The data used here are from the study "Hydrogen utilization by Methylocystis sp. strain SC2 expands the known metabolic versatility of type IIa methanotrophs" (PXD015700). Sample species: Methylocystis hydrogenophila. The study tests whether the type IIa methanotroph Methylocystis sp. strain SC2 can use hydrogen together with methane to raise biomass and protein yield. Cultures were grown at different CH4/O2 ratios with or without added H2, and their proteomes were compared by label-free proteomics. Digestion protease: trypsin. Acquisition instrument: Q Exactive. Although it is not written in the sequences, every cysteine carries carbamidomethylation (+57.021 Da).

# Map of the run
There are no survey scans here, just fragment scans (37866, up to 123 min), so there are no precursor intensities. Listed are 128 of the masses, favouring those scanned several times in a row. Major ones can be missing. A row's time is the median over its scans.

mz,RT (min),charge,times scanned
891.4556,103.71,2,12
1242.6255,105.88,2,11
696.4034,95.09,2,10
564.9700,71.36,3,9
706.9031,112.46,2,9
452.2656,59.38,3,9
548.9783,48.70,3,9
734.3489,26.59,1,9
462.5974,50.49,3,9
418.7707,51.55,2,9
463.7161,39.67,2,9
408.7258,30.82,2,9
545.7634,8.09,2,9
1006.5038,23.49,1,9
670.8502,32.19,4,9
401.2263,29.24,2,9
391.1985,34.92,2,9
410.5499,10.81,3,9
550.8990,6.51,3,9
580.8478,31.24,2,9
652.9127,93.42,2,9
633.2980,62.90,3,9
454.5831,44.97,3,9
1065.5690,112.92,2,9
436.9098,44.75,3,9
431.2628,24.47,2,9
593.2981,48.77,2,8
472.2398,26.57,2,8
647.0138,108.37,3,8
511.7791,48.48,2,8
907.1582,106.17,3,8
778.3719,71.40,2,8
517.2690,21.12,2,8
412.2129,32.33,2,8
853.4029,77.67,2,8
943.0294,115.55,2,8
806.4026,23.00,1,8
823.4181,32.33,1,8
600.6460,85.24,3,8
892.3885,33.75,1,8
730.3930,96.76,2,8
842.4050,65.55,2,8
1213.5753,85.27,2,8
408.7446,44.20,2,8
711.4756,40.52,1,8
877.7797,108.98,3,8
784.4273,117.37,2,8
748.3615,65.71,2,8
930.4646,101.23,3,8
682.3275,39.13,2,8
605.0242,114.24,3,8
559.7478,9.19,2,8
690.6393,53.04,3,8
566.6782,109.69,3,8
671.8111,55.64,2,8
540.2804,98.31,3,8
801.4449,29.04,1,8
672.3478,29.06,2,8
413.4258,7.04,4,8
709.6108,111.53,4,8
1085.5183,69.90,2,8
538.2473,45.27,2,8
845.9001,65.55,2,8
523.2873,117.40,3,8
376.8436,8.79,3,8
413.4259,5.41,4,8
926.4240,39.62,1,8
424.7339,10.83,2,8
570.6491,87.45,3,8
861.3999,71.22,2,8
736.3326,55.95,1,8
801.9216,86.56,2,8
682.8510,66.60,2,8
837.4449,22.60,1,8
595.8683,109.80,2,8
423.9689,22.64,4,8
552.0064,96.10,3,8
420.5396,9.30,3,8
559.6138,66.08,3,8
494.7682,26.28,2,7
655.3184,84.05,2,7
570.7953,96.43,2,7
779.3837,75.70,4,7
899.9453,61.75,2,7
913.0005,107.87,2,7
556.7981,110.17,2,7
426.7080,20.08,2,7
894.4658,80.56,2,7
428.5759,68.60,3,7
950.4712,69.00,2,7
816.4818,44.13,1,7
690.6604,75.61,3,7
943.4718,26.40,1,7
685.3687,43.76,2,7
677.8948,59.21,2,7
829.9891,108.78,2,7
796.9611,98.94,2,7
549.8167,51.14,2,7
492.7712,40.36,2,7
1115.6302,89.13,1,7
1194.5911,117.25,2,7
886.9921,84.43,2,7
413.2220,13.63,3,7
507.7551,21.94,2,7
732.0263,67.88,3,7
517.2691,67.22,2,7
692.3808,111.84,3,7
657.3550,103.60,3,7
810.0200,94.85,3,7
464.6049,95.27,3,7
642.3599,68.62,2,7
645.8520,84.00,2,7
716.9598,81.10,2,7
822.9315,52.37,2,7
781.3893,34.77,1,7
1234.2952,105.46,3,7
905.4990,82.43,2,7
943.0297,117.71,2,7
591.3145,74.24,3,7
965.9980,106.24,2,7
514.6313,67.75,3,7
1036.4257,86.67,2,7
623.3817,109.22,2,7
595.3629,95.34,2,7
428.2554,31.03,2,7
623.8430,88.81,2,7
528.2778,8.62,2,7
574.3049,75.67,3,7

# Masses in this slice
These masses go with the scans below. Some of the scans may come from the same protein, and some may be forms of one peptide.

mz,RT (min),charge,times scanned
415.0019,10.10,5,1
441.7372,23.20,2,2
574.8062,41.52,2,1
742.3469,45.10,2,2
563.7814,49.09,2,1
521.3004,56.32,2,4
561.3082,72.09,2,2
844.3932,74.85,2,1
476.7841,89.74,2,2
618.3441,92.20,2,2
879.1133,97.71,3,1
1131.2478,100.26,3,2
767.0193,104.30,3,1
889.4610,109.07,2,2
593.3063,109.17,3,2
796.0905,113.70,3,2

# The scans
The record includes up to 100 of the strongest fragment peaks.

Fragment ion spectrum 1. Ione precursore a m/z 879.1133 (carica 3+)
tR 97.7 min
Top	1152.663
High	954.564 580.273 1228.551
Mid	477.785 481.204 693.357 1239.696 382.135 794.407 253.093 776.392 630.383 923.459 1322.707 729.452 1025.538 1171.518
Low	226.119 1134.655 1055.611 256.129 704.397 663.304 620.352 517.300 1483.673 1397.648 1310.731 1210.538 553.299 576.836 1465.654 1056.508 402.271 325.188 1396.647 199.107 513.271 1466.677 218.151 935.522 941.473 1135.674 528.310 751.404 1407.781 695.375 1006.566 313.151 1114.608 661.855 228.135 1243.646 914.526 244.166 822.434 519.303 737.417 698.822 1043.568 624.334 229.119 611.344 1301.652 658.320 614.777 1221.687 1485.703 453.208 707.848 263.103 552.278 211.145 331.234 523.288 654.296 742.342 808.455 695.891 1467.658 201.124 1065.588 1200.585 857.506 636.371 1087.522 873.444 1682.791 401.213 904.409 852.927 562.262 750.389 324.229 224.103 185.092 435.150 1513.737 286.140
Labelled peaks:
m/z 218.151: y2+
m/z 331.234: y3+
m/z 402.271: y4+
m/z 517.300: y5+
m/z 630.383: y6+
m/z 729.452: y7+
m/z 857.506: y8+
m/z 954.564: y9+
m/z 477.785: y9++
m/z 1055.611: y10+
m/z 528.310: y10++
m/z 1152.663: y11+
m/z 576.836: y11++
m/z 1239.696: y12+
m/z 620.352: y12++
m/z 1310.731: y13+
m/z 1407.781: y14+
m/z 704.397: y14++
m/z 253.093: b2+
m/z 382.135: b3+
m/z 481.204: b4+
m/z 580.273: b5+
m/z 693.357: b6+
m/z 794.407: b7+
m/z 941.473: b8+
m/z 1056.508: b9+
m/z 1171.518: b10+
m/z 1228.551: b11+
m/z 614.777: b11++
m/z 663.304: b12++
m/z 1396.647: b13+
m/z 698.822: b13++
m/z 1483.673: b14+
m/z 742.342: b14++
m/z 201.124: y2-NH3+
m/z 519.303: y10-H2O++
m/z 1134.655: y11-H2O+
m/z 1221.687: y12-H2O+
m/z 611.344: y12-H2O++
m/z 562.262: b5-H2O+
m/z 776.392: b7-H2O+
m/z 923.459: b8-H2O+
m/z 1210.538: b11-H2O+
m/z 654.296: b12-H2O++
m/z 1465.654: b14-H2O+
m/z 1200.585: b23-H2O++
m/z 453.208: a4+
m/z 552.278: a5+
m/z 873.444: parent-NH3+++
m/z 185.092: SP internal
m/z 199.107: PT internal
m/z 226.119: PQ internal
m/z 228.135: QV internal
m/z 229.119: EV internal
m/z 256.129: PAS internal
m/z 263.103: FD internal
m/z 286.140: SPT internal
m/z 313.151: GPAS internal
m/z 325.188: PQV internal
m/z 435.150: FDDG internal
m/z 523.288: PTPQV internal
m/z 553.299: PQVLD internal
m/z 624.334: PQVLDA internal
m/z 636.371: PTPQVL internal
m/z 1397.648: b13+ isotope
Matches: {"DHEVVLTFDDGPASPTPQVLDALAK": 0.99}
Source protein: Chitooligosaccharide deacetylase (F7D13_06580, A0ABX6EGB6, Methylocystis rosea)

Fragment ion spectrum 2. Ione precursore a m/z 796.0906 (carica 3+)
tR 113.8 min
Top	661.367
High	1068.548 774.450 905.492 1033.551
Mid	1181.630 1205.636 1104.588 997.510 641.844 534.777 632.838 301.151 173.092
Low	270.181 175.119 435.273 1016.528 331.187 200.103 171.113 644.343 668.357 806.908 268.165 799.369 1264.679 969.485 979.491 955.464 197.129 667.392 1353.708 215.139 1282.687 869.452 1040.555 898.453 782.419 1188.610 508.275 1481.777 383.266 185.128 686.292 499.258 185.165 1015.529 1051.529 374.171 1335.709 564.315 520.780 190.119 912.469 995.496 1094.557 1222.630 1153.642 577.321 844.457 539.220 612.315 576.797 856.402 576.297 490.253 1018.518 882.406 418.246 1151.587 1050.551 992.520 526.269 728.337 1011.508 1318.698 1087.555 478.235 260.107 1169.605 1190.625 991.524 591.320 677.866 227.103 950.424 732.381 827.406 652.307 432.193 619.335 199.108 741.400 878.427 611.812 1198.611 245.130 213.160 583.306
Labelled peaks: no assignments
Matches: unassigned

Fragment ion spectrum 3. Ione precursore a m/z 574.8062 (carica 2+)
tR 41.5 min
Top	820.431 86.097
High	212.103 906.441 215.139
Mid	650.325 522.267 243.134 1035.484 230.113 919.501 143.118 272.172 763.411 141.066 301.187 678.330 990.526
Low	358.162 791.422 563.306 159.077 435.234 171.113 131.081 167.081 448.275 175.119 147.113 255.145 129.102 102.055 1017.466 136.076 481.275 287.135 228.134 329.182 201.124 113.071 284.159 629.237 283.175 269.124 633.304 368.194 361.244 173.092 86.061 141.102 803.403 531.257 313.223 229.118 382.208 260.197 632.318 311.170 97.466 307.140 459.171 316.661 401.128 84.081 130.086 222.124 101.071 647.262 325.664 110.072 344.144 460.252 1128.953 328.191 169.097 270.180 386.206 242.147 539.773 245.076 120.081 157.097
Labelled peaks:
m/z 175.119: y1+
m/z 272.172: y2+
m/z 435.234: y3+
m/z 522.267: y4+
m/z 650.325: y5+
m/z 325.664: y5++
m/z 763.411: y6+
m/z 382.208: y6++
m/z 820.431: y7+
m/z 919.501: y8+
m/z 460.252: y8++
m/z 990.526: y9+
m/z 159.077: b2+
m/z 230.113: b3+
m/z 329.182: b4+
m/z 386.206: b5+
m/z 255.145: y2-NH3+
m/z 632.318: y5-H2O+
m/z 633.304: y5-NH3+
m/z 316.661: y5-H2O++
m/z 803.403: y7-NH3+
m/z 141.066: b2-H2O+
m/z 212.103: b3-H2O+
m/z 311.170: b4-H2O+
m/z 368.194: b5-H2O+
m/z 481.275: b6-H2O+
m/z 131.081: a2+
m/z 301.187: a4+
m/z 129.102: VG-CO internal
m/z 143.118: AV-CO internal
m/z 157.097: VG internal
m/z 171.113: AV internal
m/z 173.092: TA internal
m/z 228.134: AVG internal
m/z 270.180: VGL internal
m/z 86.097: imm(L/I)
m/z 101.071: imm(Q)
m/z 136.076: imm(Y)
Matches: {"GTAVGLQSYPR": 0.99}
Source protein: Chitooligosaccharide deacetylase (F7D13_06580, A0ABX6EGB6, Methylocystis rosea)
Another precursor seems to contribute: IEDIDDSTLK [z=2] - y1+ 147.113, b2+ 243.134, y2+ 260.197, b3+ 358.162, y3+ 361.244, y4+ 448.275, y5+ 563.306, y6+ 678.330, y8+ 906.441, y9+ 1035.484

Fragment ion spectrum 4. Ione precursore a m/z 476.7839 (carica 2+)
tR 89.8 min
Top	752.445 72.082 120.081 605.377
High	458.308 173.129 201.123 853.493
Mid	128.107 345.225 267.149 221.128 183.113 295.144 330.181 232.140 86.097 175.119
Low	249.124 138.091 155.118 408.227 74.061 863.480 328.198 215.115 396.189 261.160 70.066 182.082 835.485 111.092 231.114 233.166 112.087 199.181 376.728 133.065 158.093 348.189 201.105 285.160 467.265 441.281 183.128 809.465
Labelled peaks:
m/z 175.119: y1+
m/z 232.140: y2+
m/z 345.225: y3+
m/z 458.308: y4+
m/z 605.377: y5+
m/z 752.445: y6+
m/z 376.728: y6++
m/z 853.493: y7+
m/z 201.123: b2+
m/z 348.189: b3+
m/z 158.093: y1-NH3+
m/z 215.115: y2-NH3+
m/z 328.198: y3-NH3+
m/z 441.281: y4-NH3+
m/z 835.485: y7-H2O+
m/z 183.113: b2-H2O+
m/z 330.181: b3-H2O+
m/z 173.129: a2+
m/z 221.128: TF-CO internal
m/z 231.114: TF-H2O internal
m/z 233.166: FL-CO internal
m/z 249.124: TF internal
m/z 261.160: FL internal
m/z 267.149: FF-CO internal
m/z 295.144: FF internal
m/z 396.189: TFF internal
m/z 408.227: FFL internal
m/z 72.082: imm(V)
m/z 74.061: imm(T)
m/z 86.097: imm(L/I)
m/z 112.087: imm(R-NH3)
m/z 120.081: imm(F)
Matches: {"VTFFLIGR": 0.99}
Source protein: Chitooligosaccharide deacetylase (F7D13_06580, A0ABX6EGB6, Methylocystis rosea)

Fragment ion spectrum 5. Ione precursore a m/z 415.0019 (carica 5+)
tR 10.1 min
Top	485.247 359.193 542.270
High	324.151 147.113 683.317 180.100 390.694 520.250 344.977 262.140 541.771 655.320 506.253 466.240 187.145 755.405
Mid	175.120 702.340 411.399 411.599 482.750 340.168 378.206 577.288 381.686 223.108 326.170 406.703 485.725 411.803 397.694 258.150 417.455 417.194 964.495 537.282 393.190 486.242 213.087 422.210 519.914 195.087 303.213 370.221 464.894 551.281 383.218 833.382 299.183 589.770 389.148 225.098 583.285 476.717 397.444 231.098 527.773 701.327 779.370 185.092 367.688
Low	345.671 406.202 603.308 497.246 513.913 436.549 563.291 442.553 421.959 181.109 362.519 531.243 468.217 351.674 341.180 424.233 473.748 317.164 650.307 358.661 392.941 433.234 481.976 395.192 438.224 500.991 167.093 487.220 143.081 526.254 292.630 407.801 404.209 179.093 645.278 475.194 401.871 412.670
Labelled peaks:
m/z 147.113: y1+
m/z 262.140: y2+
m/z 359.193: y3+
m/z 180.100: y3++
m/z 583.285: y5+
m/z 833.382: y7+
m/z 417.194: y7++
m/z 485.725: y8++
m/z 324.151: y8+++
m/z 589.770: y10++
m/z 464.894: y12+++
m/z 299.183: b3+
m/z 370.221: b4+
m/z 485.247: b5+
m/z 542.270: b6+
m/z 340.168: b7++
m/z 390.694: b8++
m/z 964.495: b10+
m/z 482.750: b10++
m/z 551.281: b11++
m/z 442.553: b13+++
m/z 341.180: y3-H2O+
m/z 476.717: y8-H2O++
m/z 468.217: b5-NH3+
m/z 381.686: b8-H2O++
m/z 438.224: b9-H2O++
m/z 473.748: b10-H2O++
m/z 779.370: b15-H2O++
m/z 411.399: parent-H2O^5
m/z 411.599: parent-NH3^5
m/z 143.081: AA internal
m/z 167.093: GH-CO internal
m/z 185.092: PD-CO internal
m/z 195.087: GH internal
m/z 213.087: PD internal
m/z 225.098: HS internal
m/z 475.194: HSYS internal
m/z 411.803: parent-NH3^5 isotope
Matches: {"RAAADGHTIAHHSYSHPDK": 0.99}
Source protein: Chitooligosaccharide deacetylase (F7D13_06580, A0ABX6EGB6, Methylocystis rosea)

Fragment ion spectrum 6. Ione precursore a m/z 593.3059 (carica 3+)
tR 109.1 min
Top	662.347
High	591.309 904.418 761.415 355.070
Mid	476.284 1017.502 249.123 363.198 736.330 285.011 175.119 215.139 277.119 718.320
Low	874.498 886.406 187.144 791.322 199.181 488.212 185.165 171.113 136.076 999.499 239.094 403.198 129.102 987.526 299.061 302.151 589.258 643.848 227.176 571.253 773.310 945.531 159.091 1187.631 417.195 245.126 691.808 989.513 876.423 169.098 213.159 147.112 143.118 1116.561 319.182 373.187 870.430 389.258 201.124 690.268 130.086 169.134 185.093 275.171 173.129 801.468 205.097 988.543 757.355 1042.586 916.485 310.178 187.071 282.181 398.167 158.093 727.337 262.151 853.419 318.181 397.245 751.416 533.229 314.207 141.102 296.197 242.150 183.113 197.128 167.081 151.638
Labelled peaks:
m/z 175.119: y1+
m/z 262.151: y2+
m/z 363.198: y3+
m/z 476.284: y4+
m/z 591.309: y5+
m/z 662.347: y6+
m/z 761.415: y7+
m/z 874.498: y8+
m/z 945.531: y9+
m/z 1042.586: y10+
m/z 245.126: b2+
m/z 302.151: b3+
m/z 736.330: b7+
m/z 904.418: b9+
m/z 1017.502: b10+
m/z 1116.561: b11+
m/z 158.093: y1-NH3+
m/z 718.320: b7-H2O+
m/z 886.406: b9-H2O+
m/z 999.499: b10-H2O+
m/z 876.423: a9+
m/z 989.513: a10+
m/z 141.102: PA-CO internal
m/z 143.118: VA-CO internal
m/z 169.098: PA internal
m/z 171.113: VA internal
m/z 185.165: LV-CO internal
m/z 187.071: AD internal
m/z 187.144: LT-CO internal
m/z 197.128: LT-H2O internal
m/z 205.097: GF internal
m/z 213.159: LV internal
m/z 215.139: LT internal
m/z 282.181: PAL internal
m/z 373.187: PGFA internal
m/z 417.195: DLTS internal
m/z 488.212: PGFAD internal
m/z 589.258: PGFADT internal
Matches: {"FPGFADTPALVADLTSR": 0.99}
Source protein: Chitooligosaccharide deacetylase (F7D13_06580, A0ABX6EGB6, Methylocystis rosea)

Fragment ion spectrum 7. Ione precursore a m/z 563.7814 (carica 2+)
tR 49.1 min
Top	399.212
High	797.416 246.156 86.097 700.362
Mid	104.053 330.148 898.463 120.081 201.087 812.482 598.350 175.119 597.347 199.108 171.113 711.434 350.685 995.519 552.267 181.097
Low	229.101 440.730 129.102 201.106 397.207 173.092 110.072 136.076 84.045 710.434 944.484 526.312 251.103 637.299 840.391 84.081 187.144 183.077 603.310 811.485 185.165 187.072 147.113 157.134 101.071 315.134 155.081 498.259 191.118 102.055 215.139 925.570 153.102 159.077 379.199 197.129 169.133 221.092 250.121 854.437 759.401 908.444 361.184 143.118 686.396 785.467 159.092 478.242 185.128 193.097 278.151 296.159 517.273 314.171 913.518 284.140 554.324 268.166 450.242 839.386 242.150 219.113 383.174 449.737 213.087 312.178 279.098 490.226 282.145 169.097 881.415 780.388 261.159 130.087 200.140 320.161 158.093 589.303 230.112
Labelled peaks:
m/z 175.119: y1+
m/z 246.156: y2+
m/z 361.184: y3+
m/z 490.226: y4+
m/z 603.310: y5+
m/z 700.362: y6+
m/z 350.685: y6++
m/z 797.416: y7+
m/z 399.212: y7++
m/z 898.463: y8+
m/z 449.737: y8++
m/z 995.519: y9+
m/z 498.259: y9++
m/z 229.101: b2+
m/z 330.148: b3+
m/z 881.415: b8+
m/z 158.093: y1-NH3+
m/z 780.388: y7-NH3+
m/z 440.730: y8-H2O++
m/z 201.106: a2+
m/z 159.077: DA-CO internal
m/z 171.113: PT-CO internal
m/z 181.097: PT-H2O internal
m/z 187.072: DA internal
m/z 199.108: PT internal
m/z 278.151: PTP-H2O internal
m/z 296.159: PTP internal
m/z 552.267: PPLED internal
m/z 84.045: imm(E-H2O)
m/z 86.097: imm(L/I)
m/z 102.055: imm(E)
m/z 104.053: imm(M)
m/z 450.242: y8++ isotope
Matches: {"MPTPPLEDAR": 0.99}
Source protein: Uncharacterized protein (EHO51_03135, A0A3G8M1L1, Methylocystis rosea)

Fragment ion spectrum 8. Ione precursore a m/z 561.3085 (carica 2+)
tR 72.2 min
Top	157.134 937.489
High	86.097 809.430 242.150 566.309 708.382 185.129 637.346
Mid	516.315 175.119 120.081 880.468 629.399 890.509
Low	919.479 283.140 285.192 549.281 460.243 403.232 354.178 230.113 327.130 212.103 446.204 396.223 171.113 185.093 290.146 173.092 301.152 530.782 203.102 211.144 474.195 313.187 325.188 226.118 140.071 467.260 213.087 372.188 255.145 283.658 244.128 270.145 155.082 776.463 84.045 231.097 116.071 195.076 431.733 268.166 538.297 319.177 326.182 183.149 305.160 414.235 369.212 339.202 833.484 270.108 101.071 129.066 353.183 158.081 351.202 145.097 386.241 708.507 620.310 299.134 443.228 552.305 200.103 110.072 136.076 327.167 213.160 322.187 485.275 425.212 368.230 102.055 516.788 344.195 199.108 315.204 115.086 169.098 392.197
Labelled peaks:
m/z 175.119: y1+
m/z 322.187: y2+
m/z 566.309: y4+
m/z 637.346: y5+
m/z 319.177: y5++
m/z 708.382: y6+
m/z 809.430: y7+
m/z 880.468: y8+
m/z 937.489: y9+
m/z 185.129: b2+
m/z 242.150: b3+
m/z 313.187: b4+
m/z 414.235: b5+
m/z 485.275: b6+
m/z 305.160: y2-NH3+
m/z 549.281: y4-NH3+
m/z 431.733: y8-H2O++
m/z 919.479: y9-H2O+
m/z 460.243: y9-H2O++
m/z 516.788: y10-H2O++
m/z 396.223: b5-H2O+
m/z 467.260: b6-H2O+
m/z 538.297: b7-H2O+
m/z 157.134: a2+
m/z 285.192: a4+
m/z 386.241: a5+
m/z 552.305: parent-H2O++
m/z 101.071: GA-CO internal
m/z 129.066: GA internal
m/z 145.097: AT-CO internal
m/z 155.082: AT-H2O internal
m/z 169.098: AP internal
m/z 171.113: LG internal
m/z 173.092: AT internal
m/z 212.103: GAT-H2O internal
m/z 226.118: ATA-H2O internal
m/z 230.113: GAT internal
m/z 244.128: ATA internal
m/z 301.152: GATA internal
m/z 392.197: PFF internal
m/z 86.097: imm(L/I)
m/z 120.081: imm(F)
Matches: {"ALGATAAPFFR": 0.99}
Source protein: Chitooligosaccharide deacetylase (F7D13_06580, A0ABX6EGB6, Methylocystis rosea)

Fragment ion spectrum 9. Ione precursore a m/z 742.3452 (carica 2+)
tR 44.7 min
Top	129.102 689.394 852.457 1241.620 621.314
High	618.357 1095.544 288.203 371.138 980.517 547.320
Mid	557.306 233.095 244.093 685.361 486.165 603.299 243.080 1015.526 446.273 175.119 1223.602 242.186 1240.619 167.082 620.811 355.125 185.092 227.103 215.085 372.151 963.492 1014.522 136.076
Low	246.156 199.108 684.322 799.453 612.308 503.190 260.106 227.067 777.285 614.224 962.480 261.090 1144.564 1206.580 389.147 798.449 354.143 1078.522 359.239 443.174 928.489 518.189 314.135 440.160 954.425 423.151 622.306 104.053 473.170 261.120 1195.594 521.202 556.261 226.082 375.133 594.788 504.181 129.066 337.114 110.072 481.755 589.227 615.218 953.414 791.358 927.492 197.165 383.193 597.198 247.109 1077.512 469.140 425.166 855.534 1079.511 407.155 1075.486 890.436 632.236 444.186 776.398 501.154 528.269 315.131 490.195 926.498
Labelled peaks: no assignments
Matches: unknown

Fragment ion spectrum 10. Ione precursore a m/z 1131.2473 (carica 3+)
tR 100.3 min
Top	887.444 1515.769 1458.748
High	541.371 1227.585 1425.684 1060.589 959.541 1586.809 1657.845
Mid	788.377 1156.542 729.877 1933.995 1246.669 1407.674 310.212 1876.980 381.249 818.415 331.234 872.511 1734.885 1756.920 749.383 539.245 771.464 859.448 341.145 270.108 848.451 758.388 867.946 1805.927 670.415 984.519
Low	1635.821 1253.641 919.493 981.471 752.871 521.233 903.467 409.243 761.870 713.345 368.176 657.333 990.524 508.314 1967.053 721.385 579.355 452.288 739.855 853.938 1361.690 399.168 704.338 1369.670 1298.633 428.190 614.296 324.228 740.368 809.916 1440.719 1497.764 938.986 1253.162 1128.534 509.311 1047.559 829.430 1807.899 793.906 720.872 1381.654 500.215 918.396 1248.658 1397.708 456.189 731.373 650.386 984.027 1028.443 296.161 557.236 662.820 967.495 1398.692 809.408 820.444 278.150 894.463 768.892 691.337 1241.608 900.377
Labelled peaks:
m/z 331.234: y3+
m/z 541.371: y5+
m/z 670.415: y6+
m/z 771.464: y7+
m/z 872.511: y8+
m/z 959.541: y9+
m/z 1060.589: y10+
m/z 1246.669: y11+
m/z 1361.690: y12+
m/z 1458.748: y13+
m/z 729.877: y13++
m/z 1515.769: y14+
m/z 758.388: y14++
m/z 1586.809: y15+
m/z 793.906: y15++
m/z 1657.845: y16+
m/z 829.430: y16++
m/z 1756.920: y17+
m/z 1967.053: y19+
m/z 984.027: y19++
m/z 657.333: b6+
m/z 788.377: b7+
m/z 887.444: b8+
m/z 1156.542: b11+
m/z 1227.585: b12+
m/z 614.296: b12++
m/z 662.820: b13++
m/z 1425.684: b14+
m/z 713.345: b14++
m/z 761.870: b15++
m/z 1635.821: b16+
m/z 818.415: b16++
m/z 1734.885: b17+
m/z 867.946: b17++
m/z 1805.927: b18+
m/z 903.467: b18++
m/z 1876.980: b19+
m/z 938.986: b19++
m/z 1933.995: b20+
m/z 967.495: b20++
m/z 720.872: y13-H2O++
m/z 1497.764: y14-H2O+
m/z 749.383: y14-H2O++
m/z 1407.674: b14-H2O+
m/z 704.338: b14-H2O++
m/z 752.871: b15-H2O++
m/z 809.408: b16-H2O++
m/z 894.463: b18-H2O++
m/z 859.448: a8+
m/z 270.108: PGD internal
m/z 278.150: PTP-H2O internal
m/z 296.161: PTP internal
m/z 310.212: PIV internal
m/z 324.228: PII internal
m/z 341.145: PGDA internal
m/z 368.176: VHM internal
m/z 381.249: PIVA internal
m/z 399.168: PDW internal
m/z 409.243: PTPI internal
m/z 452.288: PIVAA internal
m/z 456.189: GPDW internal
m/z 500.215: PDWT internal
m/z 508.314: PTPIV internal
m/z 509.311: PIVAAG internal
m/z 539.245: PGDAPT internal
m/z 579.355: PTPIVA internal
m/z 809.916: b16-H2O++ isotope
Matches: {"GYSLVHMVPGDAPTPIVAAGPDWTSTTEPIIAK": 0.99}
Source protein: Chitooligosaccharide deacetylase (F7D13_06580, A0ABX6EGB6, Methylocystis rosea)

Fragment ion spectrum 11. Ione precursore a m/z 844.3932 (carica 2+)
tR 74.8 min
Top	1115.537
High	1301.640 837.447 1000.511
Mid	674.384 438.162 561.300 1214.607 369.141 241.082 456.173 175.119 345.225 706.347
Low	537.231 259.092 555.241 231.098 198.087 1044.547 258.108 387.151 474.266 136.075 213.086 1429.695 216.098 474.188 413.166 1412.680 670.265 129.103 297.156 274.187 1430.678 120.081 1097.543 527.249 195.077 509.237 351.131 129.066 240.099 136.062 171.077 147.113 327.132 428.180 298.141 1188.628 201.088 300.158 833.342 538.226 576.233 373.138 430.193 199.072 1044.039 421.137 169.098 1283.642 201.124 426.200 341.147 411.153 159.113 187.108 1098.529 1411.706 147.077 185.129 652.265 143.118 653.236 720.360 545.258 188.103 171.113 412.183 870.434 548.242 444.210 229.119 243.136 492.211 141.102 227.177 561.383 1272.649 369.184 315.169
Labelled peaks:
m/z 175.119: y1+
m/z 274.187: y2+
m/z 345.225: y3+
m/z 474.266: y4+
m/z 561.300: y5+
m/z 674.384: y6+
m/z 837.447: y7+
m/z 1000.511: y8+
m/z 1115.537: y9+
m/z 1214.607: y10+
m/z 1301.640: y11+
m/z 1429.695: y12+
m/z 259.092: b2+
m/z 387.151: b3+
m/z 474.188: b4+
m/z 1412.680: y12-NH3+
m/z 706.347: y12-H2O++
m/z 241.082: b2-H2O+
m/z 369.141: b3-H2O+
m/z 456.173: b4-H2O+
m/z 555.241: b5-H2O+
m/z 670.265: b6-H2O+
m/z 231.098: a2+
m/z 143.118: AV-CO internal
m/z 159.113: SV-CO internal
m/z 169.098: SV-H2O internal
m/z 171.113: AV internal
m/z 187.108: SV internal
m/z 188.103: QS-CO internal
m/z 198.087: QS-H2O internal
m/z 201.088: EA internal
m/z 201.124: LS internal
m/z 216.098: QS internal
m/z 240.099: EQ-H2O internal
m/z 258.108: EQ internal
m/z 297.156: QSV-H2O internal
m/z 300.158: EAV internal
m/z 315.169: QSV internal
m/z 327.132: YY internal
m/z 430.193: QSVD internal
m/z 444.210: EQSV internal
m/z 527.249: YYLS internal
m/z 136.075: imm(Y)
Matches: {"EEQSVDYYLSEAVR": 0.99}
Source protein: Uncharacterized protein (EHO51_03135, A0A3G8M1L1, Methylocystis rosea)

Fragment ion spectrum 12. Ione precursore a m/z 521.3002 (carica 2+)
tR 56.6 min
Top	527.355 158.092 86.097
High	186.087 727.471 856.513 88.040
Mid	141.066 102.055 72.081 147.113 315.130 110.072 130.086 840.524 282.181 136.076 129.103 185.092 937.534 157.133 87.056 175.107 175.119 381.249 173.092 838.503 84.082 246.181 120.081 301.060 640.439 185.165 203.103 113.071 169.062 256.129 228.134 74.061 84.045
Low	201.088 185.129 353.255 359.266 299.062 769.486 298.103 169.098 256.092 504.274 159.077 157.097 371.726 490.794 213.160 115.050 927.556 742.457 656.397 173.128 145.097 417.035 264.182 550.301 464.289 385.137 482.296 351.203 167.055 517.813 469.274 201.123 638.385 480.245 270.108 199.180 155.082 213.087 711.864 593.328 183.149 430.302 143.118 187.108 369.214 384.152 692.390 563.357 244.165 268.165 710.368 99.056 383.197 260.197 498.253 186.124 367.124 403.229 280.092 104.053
Labelled peaks:
m/z 147.113: y1+
m/z 246.181: y2+
m/z 359.266: y3+
m/z 430.302: y4+
m/z 527.355: y5+
m/z 264.182: y5++
m/z 640.439: y6+
m/z 727.471: y7+
m/z 856.513: y8+
m/z 927.556: y9+
m/z 186.087: b2+
m/z 315.130: b3+
m/z 129.103: y1-H2O+
m/z 130.086: y1-NH3+
m/z 838.503: y8-H2O+
m/z 169.062: b2-NH3+
m/z 298.103: b3-NH3+
m/z 384.152: b4-H2O+
m/z 385.137: b4-NH3+
m/z 87.056: a1+
m/z 158.092: a2+
m/z 157.133: AL-CO internal
m/z 169.098: PA internal
m/z 173.092: AE-CO internal
m/z 173.128: SL-CO internal
m/z 185.129: AL internal
m/z 185.165: LV-CO internal
m/z 201.088: AE internal
m/z 201.123: SL internal
m/z 213.160: LV internal
m/z 282.181: LPA internal
m/z 369.214: SLPA internal
m/z 381.249: PALV internal
m/z 72.081: imm(V)
m/z 84.045: imm(E-H2O)
m/z 84.082: imm(K-NH3)
m/z 86.097: imm(L/I)
m/z 102.055: imm(E)
Matches: {"NAESLPALVK": 0.99}
Source protein: Chitooligosaccharide deacetylase (F7D13_06580, A0ABX6EGB6, Methylocystis rosea)

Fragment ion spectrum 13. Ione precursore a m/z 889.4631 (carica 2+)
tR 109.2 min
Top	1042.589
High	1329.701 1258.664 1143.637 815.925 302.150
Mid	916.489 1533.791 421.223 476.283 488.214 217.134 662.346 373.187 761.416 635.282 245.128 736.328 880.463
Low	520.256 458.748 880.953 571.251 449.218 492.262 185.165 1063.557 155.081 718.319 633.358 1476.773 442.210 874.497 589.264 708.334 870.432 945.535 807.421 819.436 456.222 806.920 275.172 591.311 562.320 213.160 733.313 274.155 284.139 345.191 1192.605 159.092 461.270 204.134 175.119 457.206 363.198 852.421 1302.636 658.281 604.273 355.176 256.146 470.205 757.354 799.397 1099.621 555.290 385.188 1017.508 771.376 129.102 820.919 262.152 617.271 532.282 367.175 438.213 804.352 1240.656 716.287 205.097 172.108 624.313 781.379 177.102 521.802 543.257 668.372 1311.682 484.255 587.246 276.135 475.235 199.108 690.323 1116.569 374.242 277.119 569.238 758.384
The same neutral mass as scan 6, at another charge and at about the same time. The peaks in common include that scan's y3+, y4+, y5+, y6+, y7+, y8+, y9+ and y10+.
Labelled peaks:
m/z 175.119: y1+
m/z 262.152: y2+
m/z 363.198: y3+
m/z 476.283: y4+
m/z 591.311: y5+
m/z 662.346: y6+
m/z 761.416: y7+
m/z 874.497: y8+
m/z 945.535: y9+
m/z 1042.589: y10+
m/z 521.802: y10++
m/z 1143.637: y11+
m/z 1258.664: y12+
m/z 1329.701: y13+
m/z 1476.773: y14+
m/z 1533.791: y15+
m/z 815.925: y16++
m/z 245.128: b2+
m/z 302.150: b3+
m/z 449.218: b4+
m/z 520.256: b5+
m/z 635.282: b6+
m/z 736.328: b7+
m/z 1017.508: b10+
m/z 1116.569: b11+
m/z 1302.636: b13+
m/z 345.191: y3-H2O+
m/z 1240.656: y12-H2O+
m/z 1311.682: y13-H2O+
m/z 806.920: y16-H2O++
m/z 284.139: b3-H2O+
m/z 617.271: b6-H2O+
m/z 718.319: b7-H2O+
m/z 217.134: a2+
m/z 274.155: a3+
m/z 421.223: a4+
m/z 492.262: a5+
m/z 708.334: a7+
m/z 880.953: parent-NH3++
m/z 155.081: PG internal
m/z 177.102: GF-CO internal
m/z 185.165: LV-CO internal
m/z 199.108: TP internal
m/z 205.097: GF internal
m/z 213.160: LV internal
m/z 276.135: GFA internal
m/z 373.187: PGFA internal
m/z 488.214: PGFAD internal
m/z 589.264: PGFADT internal
m/z 807.421: y16-H2O++ isotope
Matches: {"FPGFADTPALVADLTSR": 0.99}
Source protein: Chitooligosaccharide deacetylase (F7D13_06580, A0ABX6EGB6, Methylocystis rosea)

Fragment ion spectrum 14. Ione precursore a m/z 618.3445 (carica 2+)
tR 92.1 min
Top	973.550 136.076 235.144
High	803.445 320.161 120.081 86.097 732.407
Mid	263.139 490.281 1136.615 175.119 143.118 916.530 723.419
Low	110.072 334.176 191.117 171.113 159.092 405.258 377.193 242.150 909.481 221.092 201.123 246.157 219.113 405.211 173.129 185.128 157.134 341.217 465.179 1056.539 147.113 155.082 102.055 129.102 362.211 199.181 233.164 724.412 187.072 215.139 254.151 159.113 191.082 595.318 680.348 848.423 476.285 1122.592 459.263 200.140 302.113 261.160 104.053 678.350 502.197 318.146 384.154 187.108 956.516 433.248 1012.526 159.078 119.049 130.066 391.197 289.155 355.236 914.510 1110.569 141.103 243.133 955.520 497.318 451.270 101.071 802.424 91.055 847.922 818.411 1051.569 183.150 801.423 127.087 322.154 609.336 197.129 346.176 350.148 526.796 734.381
Labelled peaks:
m/z 175.119: y1+
m/z 246.157: y2+
m/z 377.193: y3+
m/z 490.281: y4+
m/z 732.407: y6+
m/z 803.445: y7+
m/z 916.530: y8+
m/z 973.550: y9+
m/z 1136.615: y10+
m/z 263.139: b2+
m/z 320.161: b3+
m/z 433.248: b4+
m/z 956.516: y9-NH3+
m/z 235.144: a2+
m/z 609.336: parent-H2O++
m/z 143.118: GL-CO internal
m/z 157.134: LA-CO internal
m/z 171.113: GL internal
m/z 185.128: LA internal
m/z 215.139: LE-CO internal
m/z 221.092: YG internal
m/z 242.150: GLA internal
m/z 243.133: LE internal
m/z 334.176: YGL internal
m/z 355.236: GLAL internal
m/z 405.211: YGLA internal
m/z 86.097: imm(L/I)
m/z 102.055: imm(E)
m/z 104.053: imm(M)
m/z 136.076: imm(Y)
Matches: {"VYGLALELMAR": 0.99}
Source protein: Uncharacterized protein (EHO51_03135, A0A3G8M1L1, Methylocystis rosea)

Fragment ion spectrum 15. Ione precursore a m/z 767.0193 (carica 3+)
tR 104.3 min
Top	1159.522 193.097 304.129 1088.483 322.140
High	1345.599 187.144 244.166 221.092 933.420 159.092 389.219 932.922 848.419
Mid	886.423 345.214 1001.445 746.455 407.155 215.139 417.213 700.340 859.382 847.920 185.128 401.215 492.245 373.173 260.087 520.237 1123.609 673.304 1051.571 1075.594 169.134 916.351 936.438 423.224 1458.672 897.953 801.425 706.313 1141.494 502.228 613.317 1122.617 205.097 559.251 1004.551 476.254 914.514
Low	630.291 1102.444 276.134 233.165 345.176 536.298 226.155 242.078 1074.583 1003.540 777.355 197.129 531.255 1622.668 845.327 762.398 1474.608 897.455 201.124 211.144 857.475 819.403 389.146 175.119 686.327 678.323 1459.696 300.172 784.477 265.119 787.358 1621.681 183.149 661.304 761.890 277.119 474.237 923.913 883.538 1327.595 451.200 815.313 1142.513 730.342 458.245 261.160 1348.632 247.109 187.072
Labelled peaks:
m/z 244.166: y2+
m/z 345.214: y3+
m/z 476.254: y4+
m/z 613.317: y5+
m/z 700.340: y6+
m/z 886.423: y7+
m/z 1001.445: y8+
m/z 1088.483: y9+
m/z 1159.522: y10+
m/z 1345.599: y11+
m/z 673.304: y11++
m/z 1458.672: y12+
m/z 787.358: y13++
m/z 859.382: y15++
m/z 932.922: y16++
m/z 221.092: b2+
m/z 322.140: b3+
m/z 226.155: y2-H2O+
m/z 458.245: y4-H2O+
m/z 1327.595: y11-H2O+
m/z 923.913: y16-H2O++
m/z 304.129: b3-H2O+
m/z 417.213: b4-H2O+
m/z 936.438: b9-H2O+
m/z 193.097: a2+
m/z 187.144: TI-CO internal
m/z 197.129: TI-H2O internal
m/z 205.097: FG internal
m/z 215.139: TI internal
m/z 233.165: IF-CO internal
m/z 242.078: GSD-H2O internal
m/z 247.109: YT-H2O internal
m/z 260.087: GSD internal
m/z 261.160: IF internal
m/z 265.119: YT internal
m/z 300.172: LW internal
m/z 373.173: GSDL internal
m/z 389.146: SDW internal
m/z 407.155: FGSD internal
m/z 502.228: SDLW internal
m/z 159.092: imm(W)
m/z 933.420: y16++ isotope
Matches: {"GYTIFGSDLWASDWSHMTPK": 0.99}
Source protein: Chitooligosaccharide deacetylase (F7D13_06580, A0ABX6EGB6, Methylocystis rosea)

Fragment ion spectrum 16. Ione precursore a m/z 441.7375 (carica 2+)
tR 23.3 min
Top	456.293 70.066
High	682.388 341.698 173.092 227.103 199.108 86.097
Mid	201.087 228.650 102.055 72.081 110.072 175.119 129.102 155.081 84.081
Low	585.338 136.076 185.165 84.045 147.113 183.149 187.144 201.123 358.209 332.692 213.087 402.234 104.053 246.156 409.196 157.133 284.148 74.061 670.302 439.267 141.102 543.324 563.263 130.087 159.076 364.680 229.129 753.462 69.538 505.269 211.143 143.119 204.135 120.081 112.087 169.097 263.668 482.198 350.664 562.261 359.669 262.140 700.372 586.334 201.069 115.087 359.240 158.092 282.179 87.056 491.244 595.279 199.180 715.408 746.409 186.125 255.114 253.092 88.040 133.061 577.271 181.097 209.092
Labelled peaks:
m/z 175.119: y1+
m/z 246.156: y2+
m/z 359.240: y3+
m/z 456.293: y4+
m/z 228.650: y4++
m/z 585.338: y5+
m/z 682.388: y6+
m/z 341.698: y6++
m/z 201.087: b2+
m/z 158.092: y1-NH3+
m/z 229.129: y2-NH3+
m/z 439.267: y4-NH3+
m/z 332.692: y6-H2O++
m/z 173.092: a2+
m/z 183.149: PI-CO internal
m/z 199.108: EP-CO internal
m/z 209.092: EP-H2O internal
m/z 211.143: PI internal
m/z 227.103: EP internal
m/z 282.179: PIA internal
m/z 70.066: imm(P)
m/z 84.045: imm(E-H2O)
m/z 86.097: imm(L/I)
m/z 102.055: imm(E)
m/z 112.087: imm(R-NH3)
Matches: {"AEPEPIAR": 0.99}
Source protein: Uncharacterized protein (EHO51_03135, A0A3G8M1L1, Methylocystis rosea)

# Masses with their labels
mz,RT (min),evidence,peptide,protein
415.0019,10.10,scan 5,RAAADGHTIAHHSYSHPDK,Chitooligosaccharide deacetylase (A0ABX6EGB6)
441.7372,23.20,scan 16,AEPEPIAR,Uncharacterized protein (A0A3G8M1L1)
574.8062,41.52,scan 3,GTAVGLQSYPR,Chitooligosaccharide deacetylase (A0ABX6EGB6)
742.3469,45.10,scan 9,unknown,-
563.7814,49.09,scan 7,MPTPPLEDAR,Uncharacterized protein (A0A3G8M1L1)
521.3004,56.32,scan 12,NAESLPALVK,Chitooligosaccharide deacetylase (A0ABX6EGB6)
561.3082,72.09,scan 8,ALGATAAPFFR,Chitooligosaccharide deacetylase (A0ABX6EGB6)
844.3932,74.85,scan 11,EEQSVDYYLSEAVR,Uncharacterized protein (A0A3G8M1L1)
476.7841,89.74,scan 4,VTFFLIGR,Chitooligosaccharide deacetylase (A0ABX6EGB6)
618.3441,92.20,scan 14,VYGLALELMAR,Uncharacterized protein (A0A3G8M1L1)
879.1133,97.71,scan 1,DHEVVLTFDDGPASPTPQVLDALAK,Chitooligosaccharide deacetylase (A0ABX6EGB6)
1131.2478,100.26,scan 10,GYSLVHMVPGDAPTPIVAAGPDWTSTTEPIIAK,Chitooligosaccharide deacetylase (A0ABX6EGB6)
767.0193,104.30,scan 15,GYTIFGSDLWASDWSHMTPK,Chitooligosaccharide deacetylase (A0ABX6EGB6)
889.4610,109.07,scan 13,FPGFADTPALVADLTSR,Chitooligosaccharide deacetylase (A0ABX6EGB6)
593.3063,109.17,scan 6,FPGFADTPALVADLTSR,Chitooligosaccharide deacetylase (A0ABX6EGB6)
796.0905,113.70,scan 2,unknown,-

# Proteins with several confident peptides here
- Scans 1, 3, 4, 5, 6, 8, 10, 12, 13 and 15: 9 peptides of Chitooligosaccharide deacetylase (F7D13_06580, A0ABX6EGB6, Methylocystis rosea). These scans cover residues 84-94, 100-124, 129-165, 189-236 and 278-310 of its 340 residues.
- Scans 7, 11, 14 and 16: 4 peptides of Uncharacterized protein (EHO51_03135, A0A3G8M1L1, Methylocystis rosea). These scans cover residues 99-112, 125-132, 229-238 and 261-271 of its 272 residues.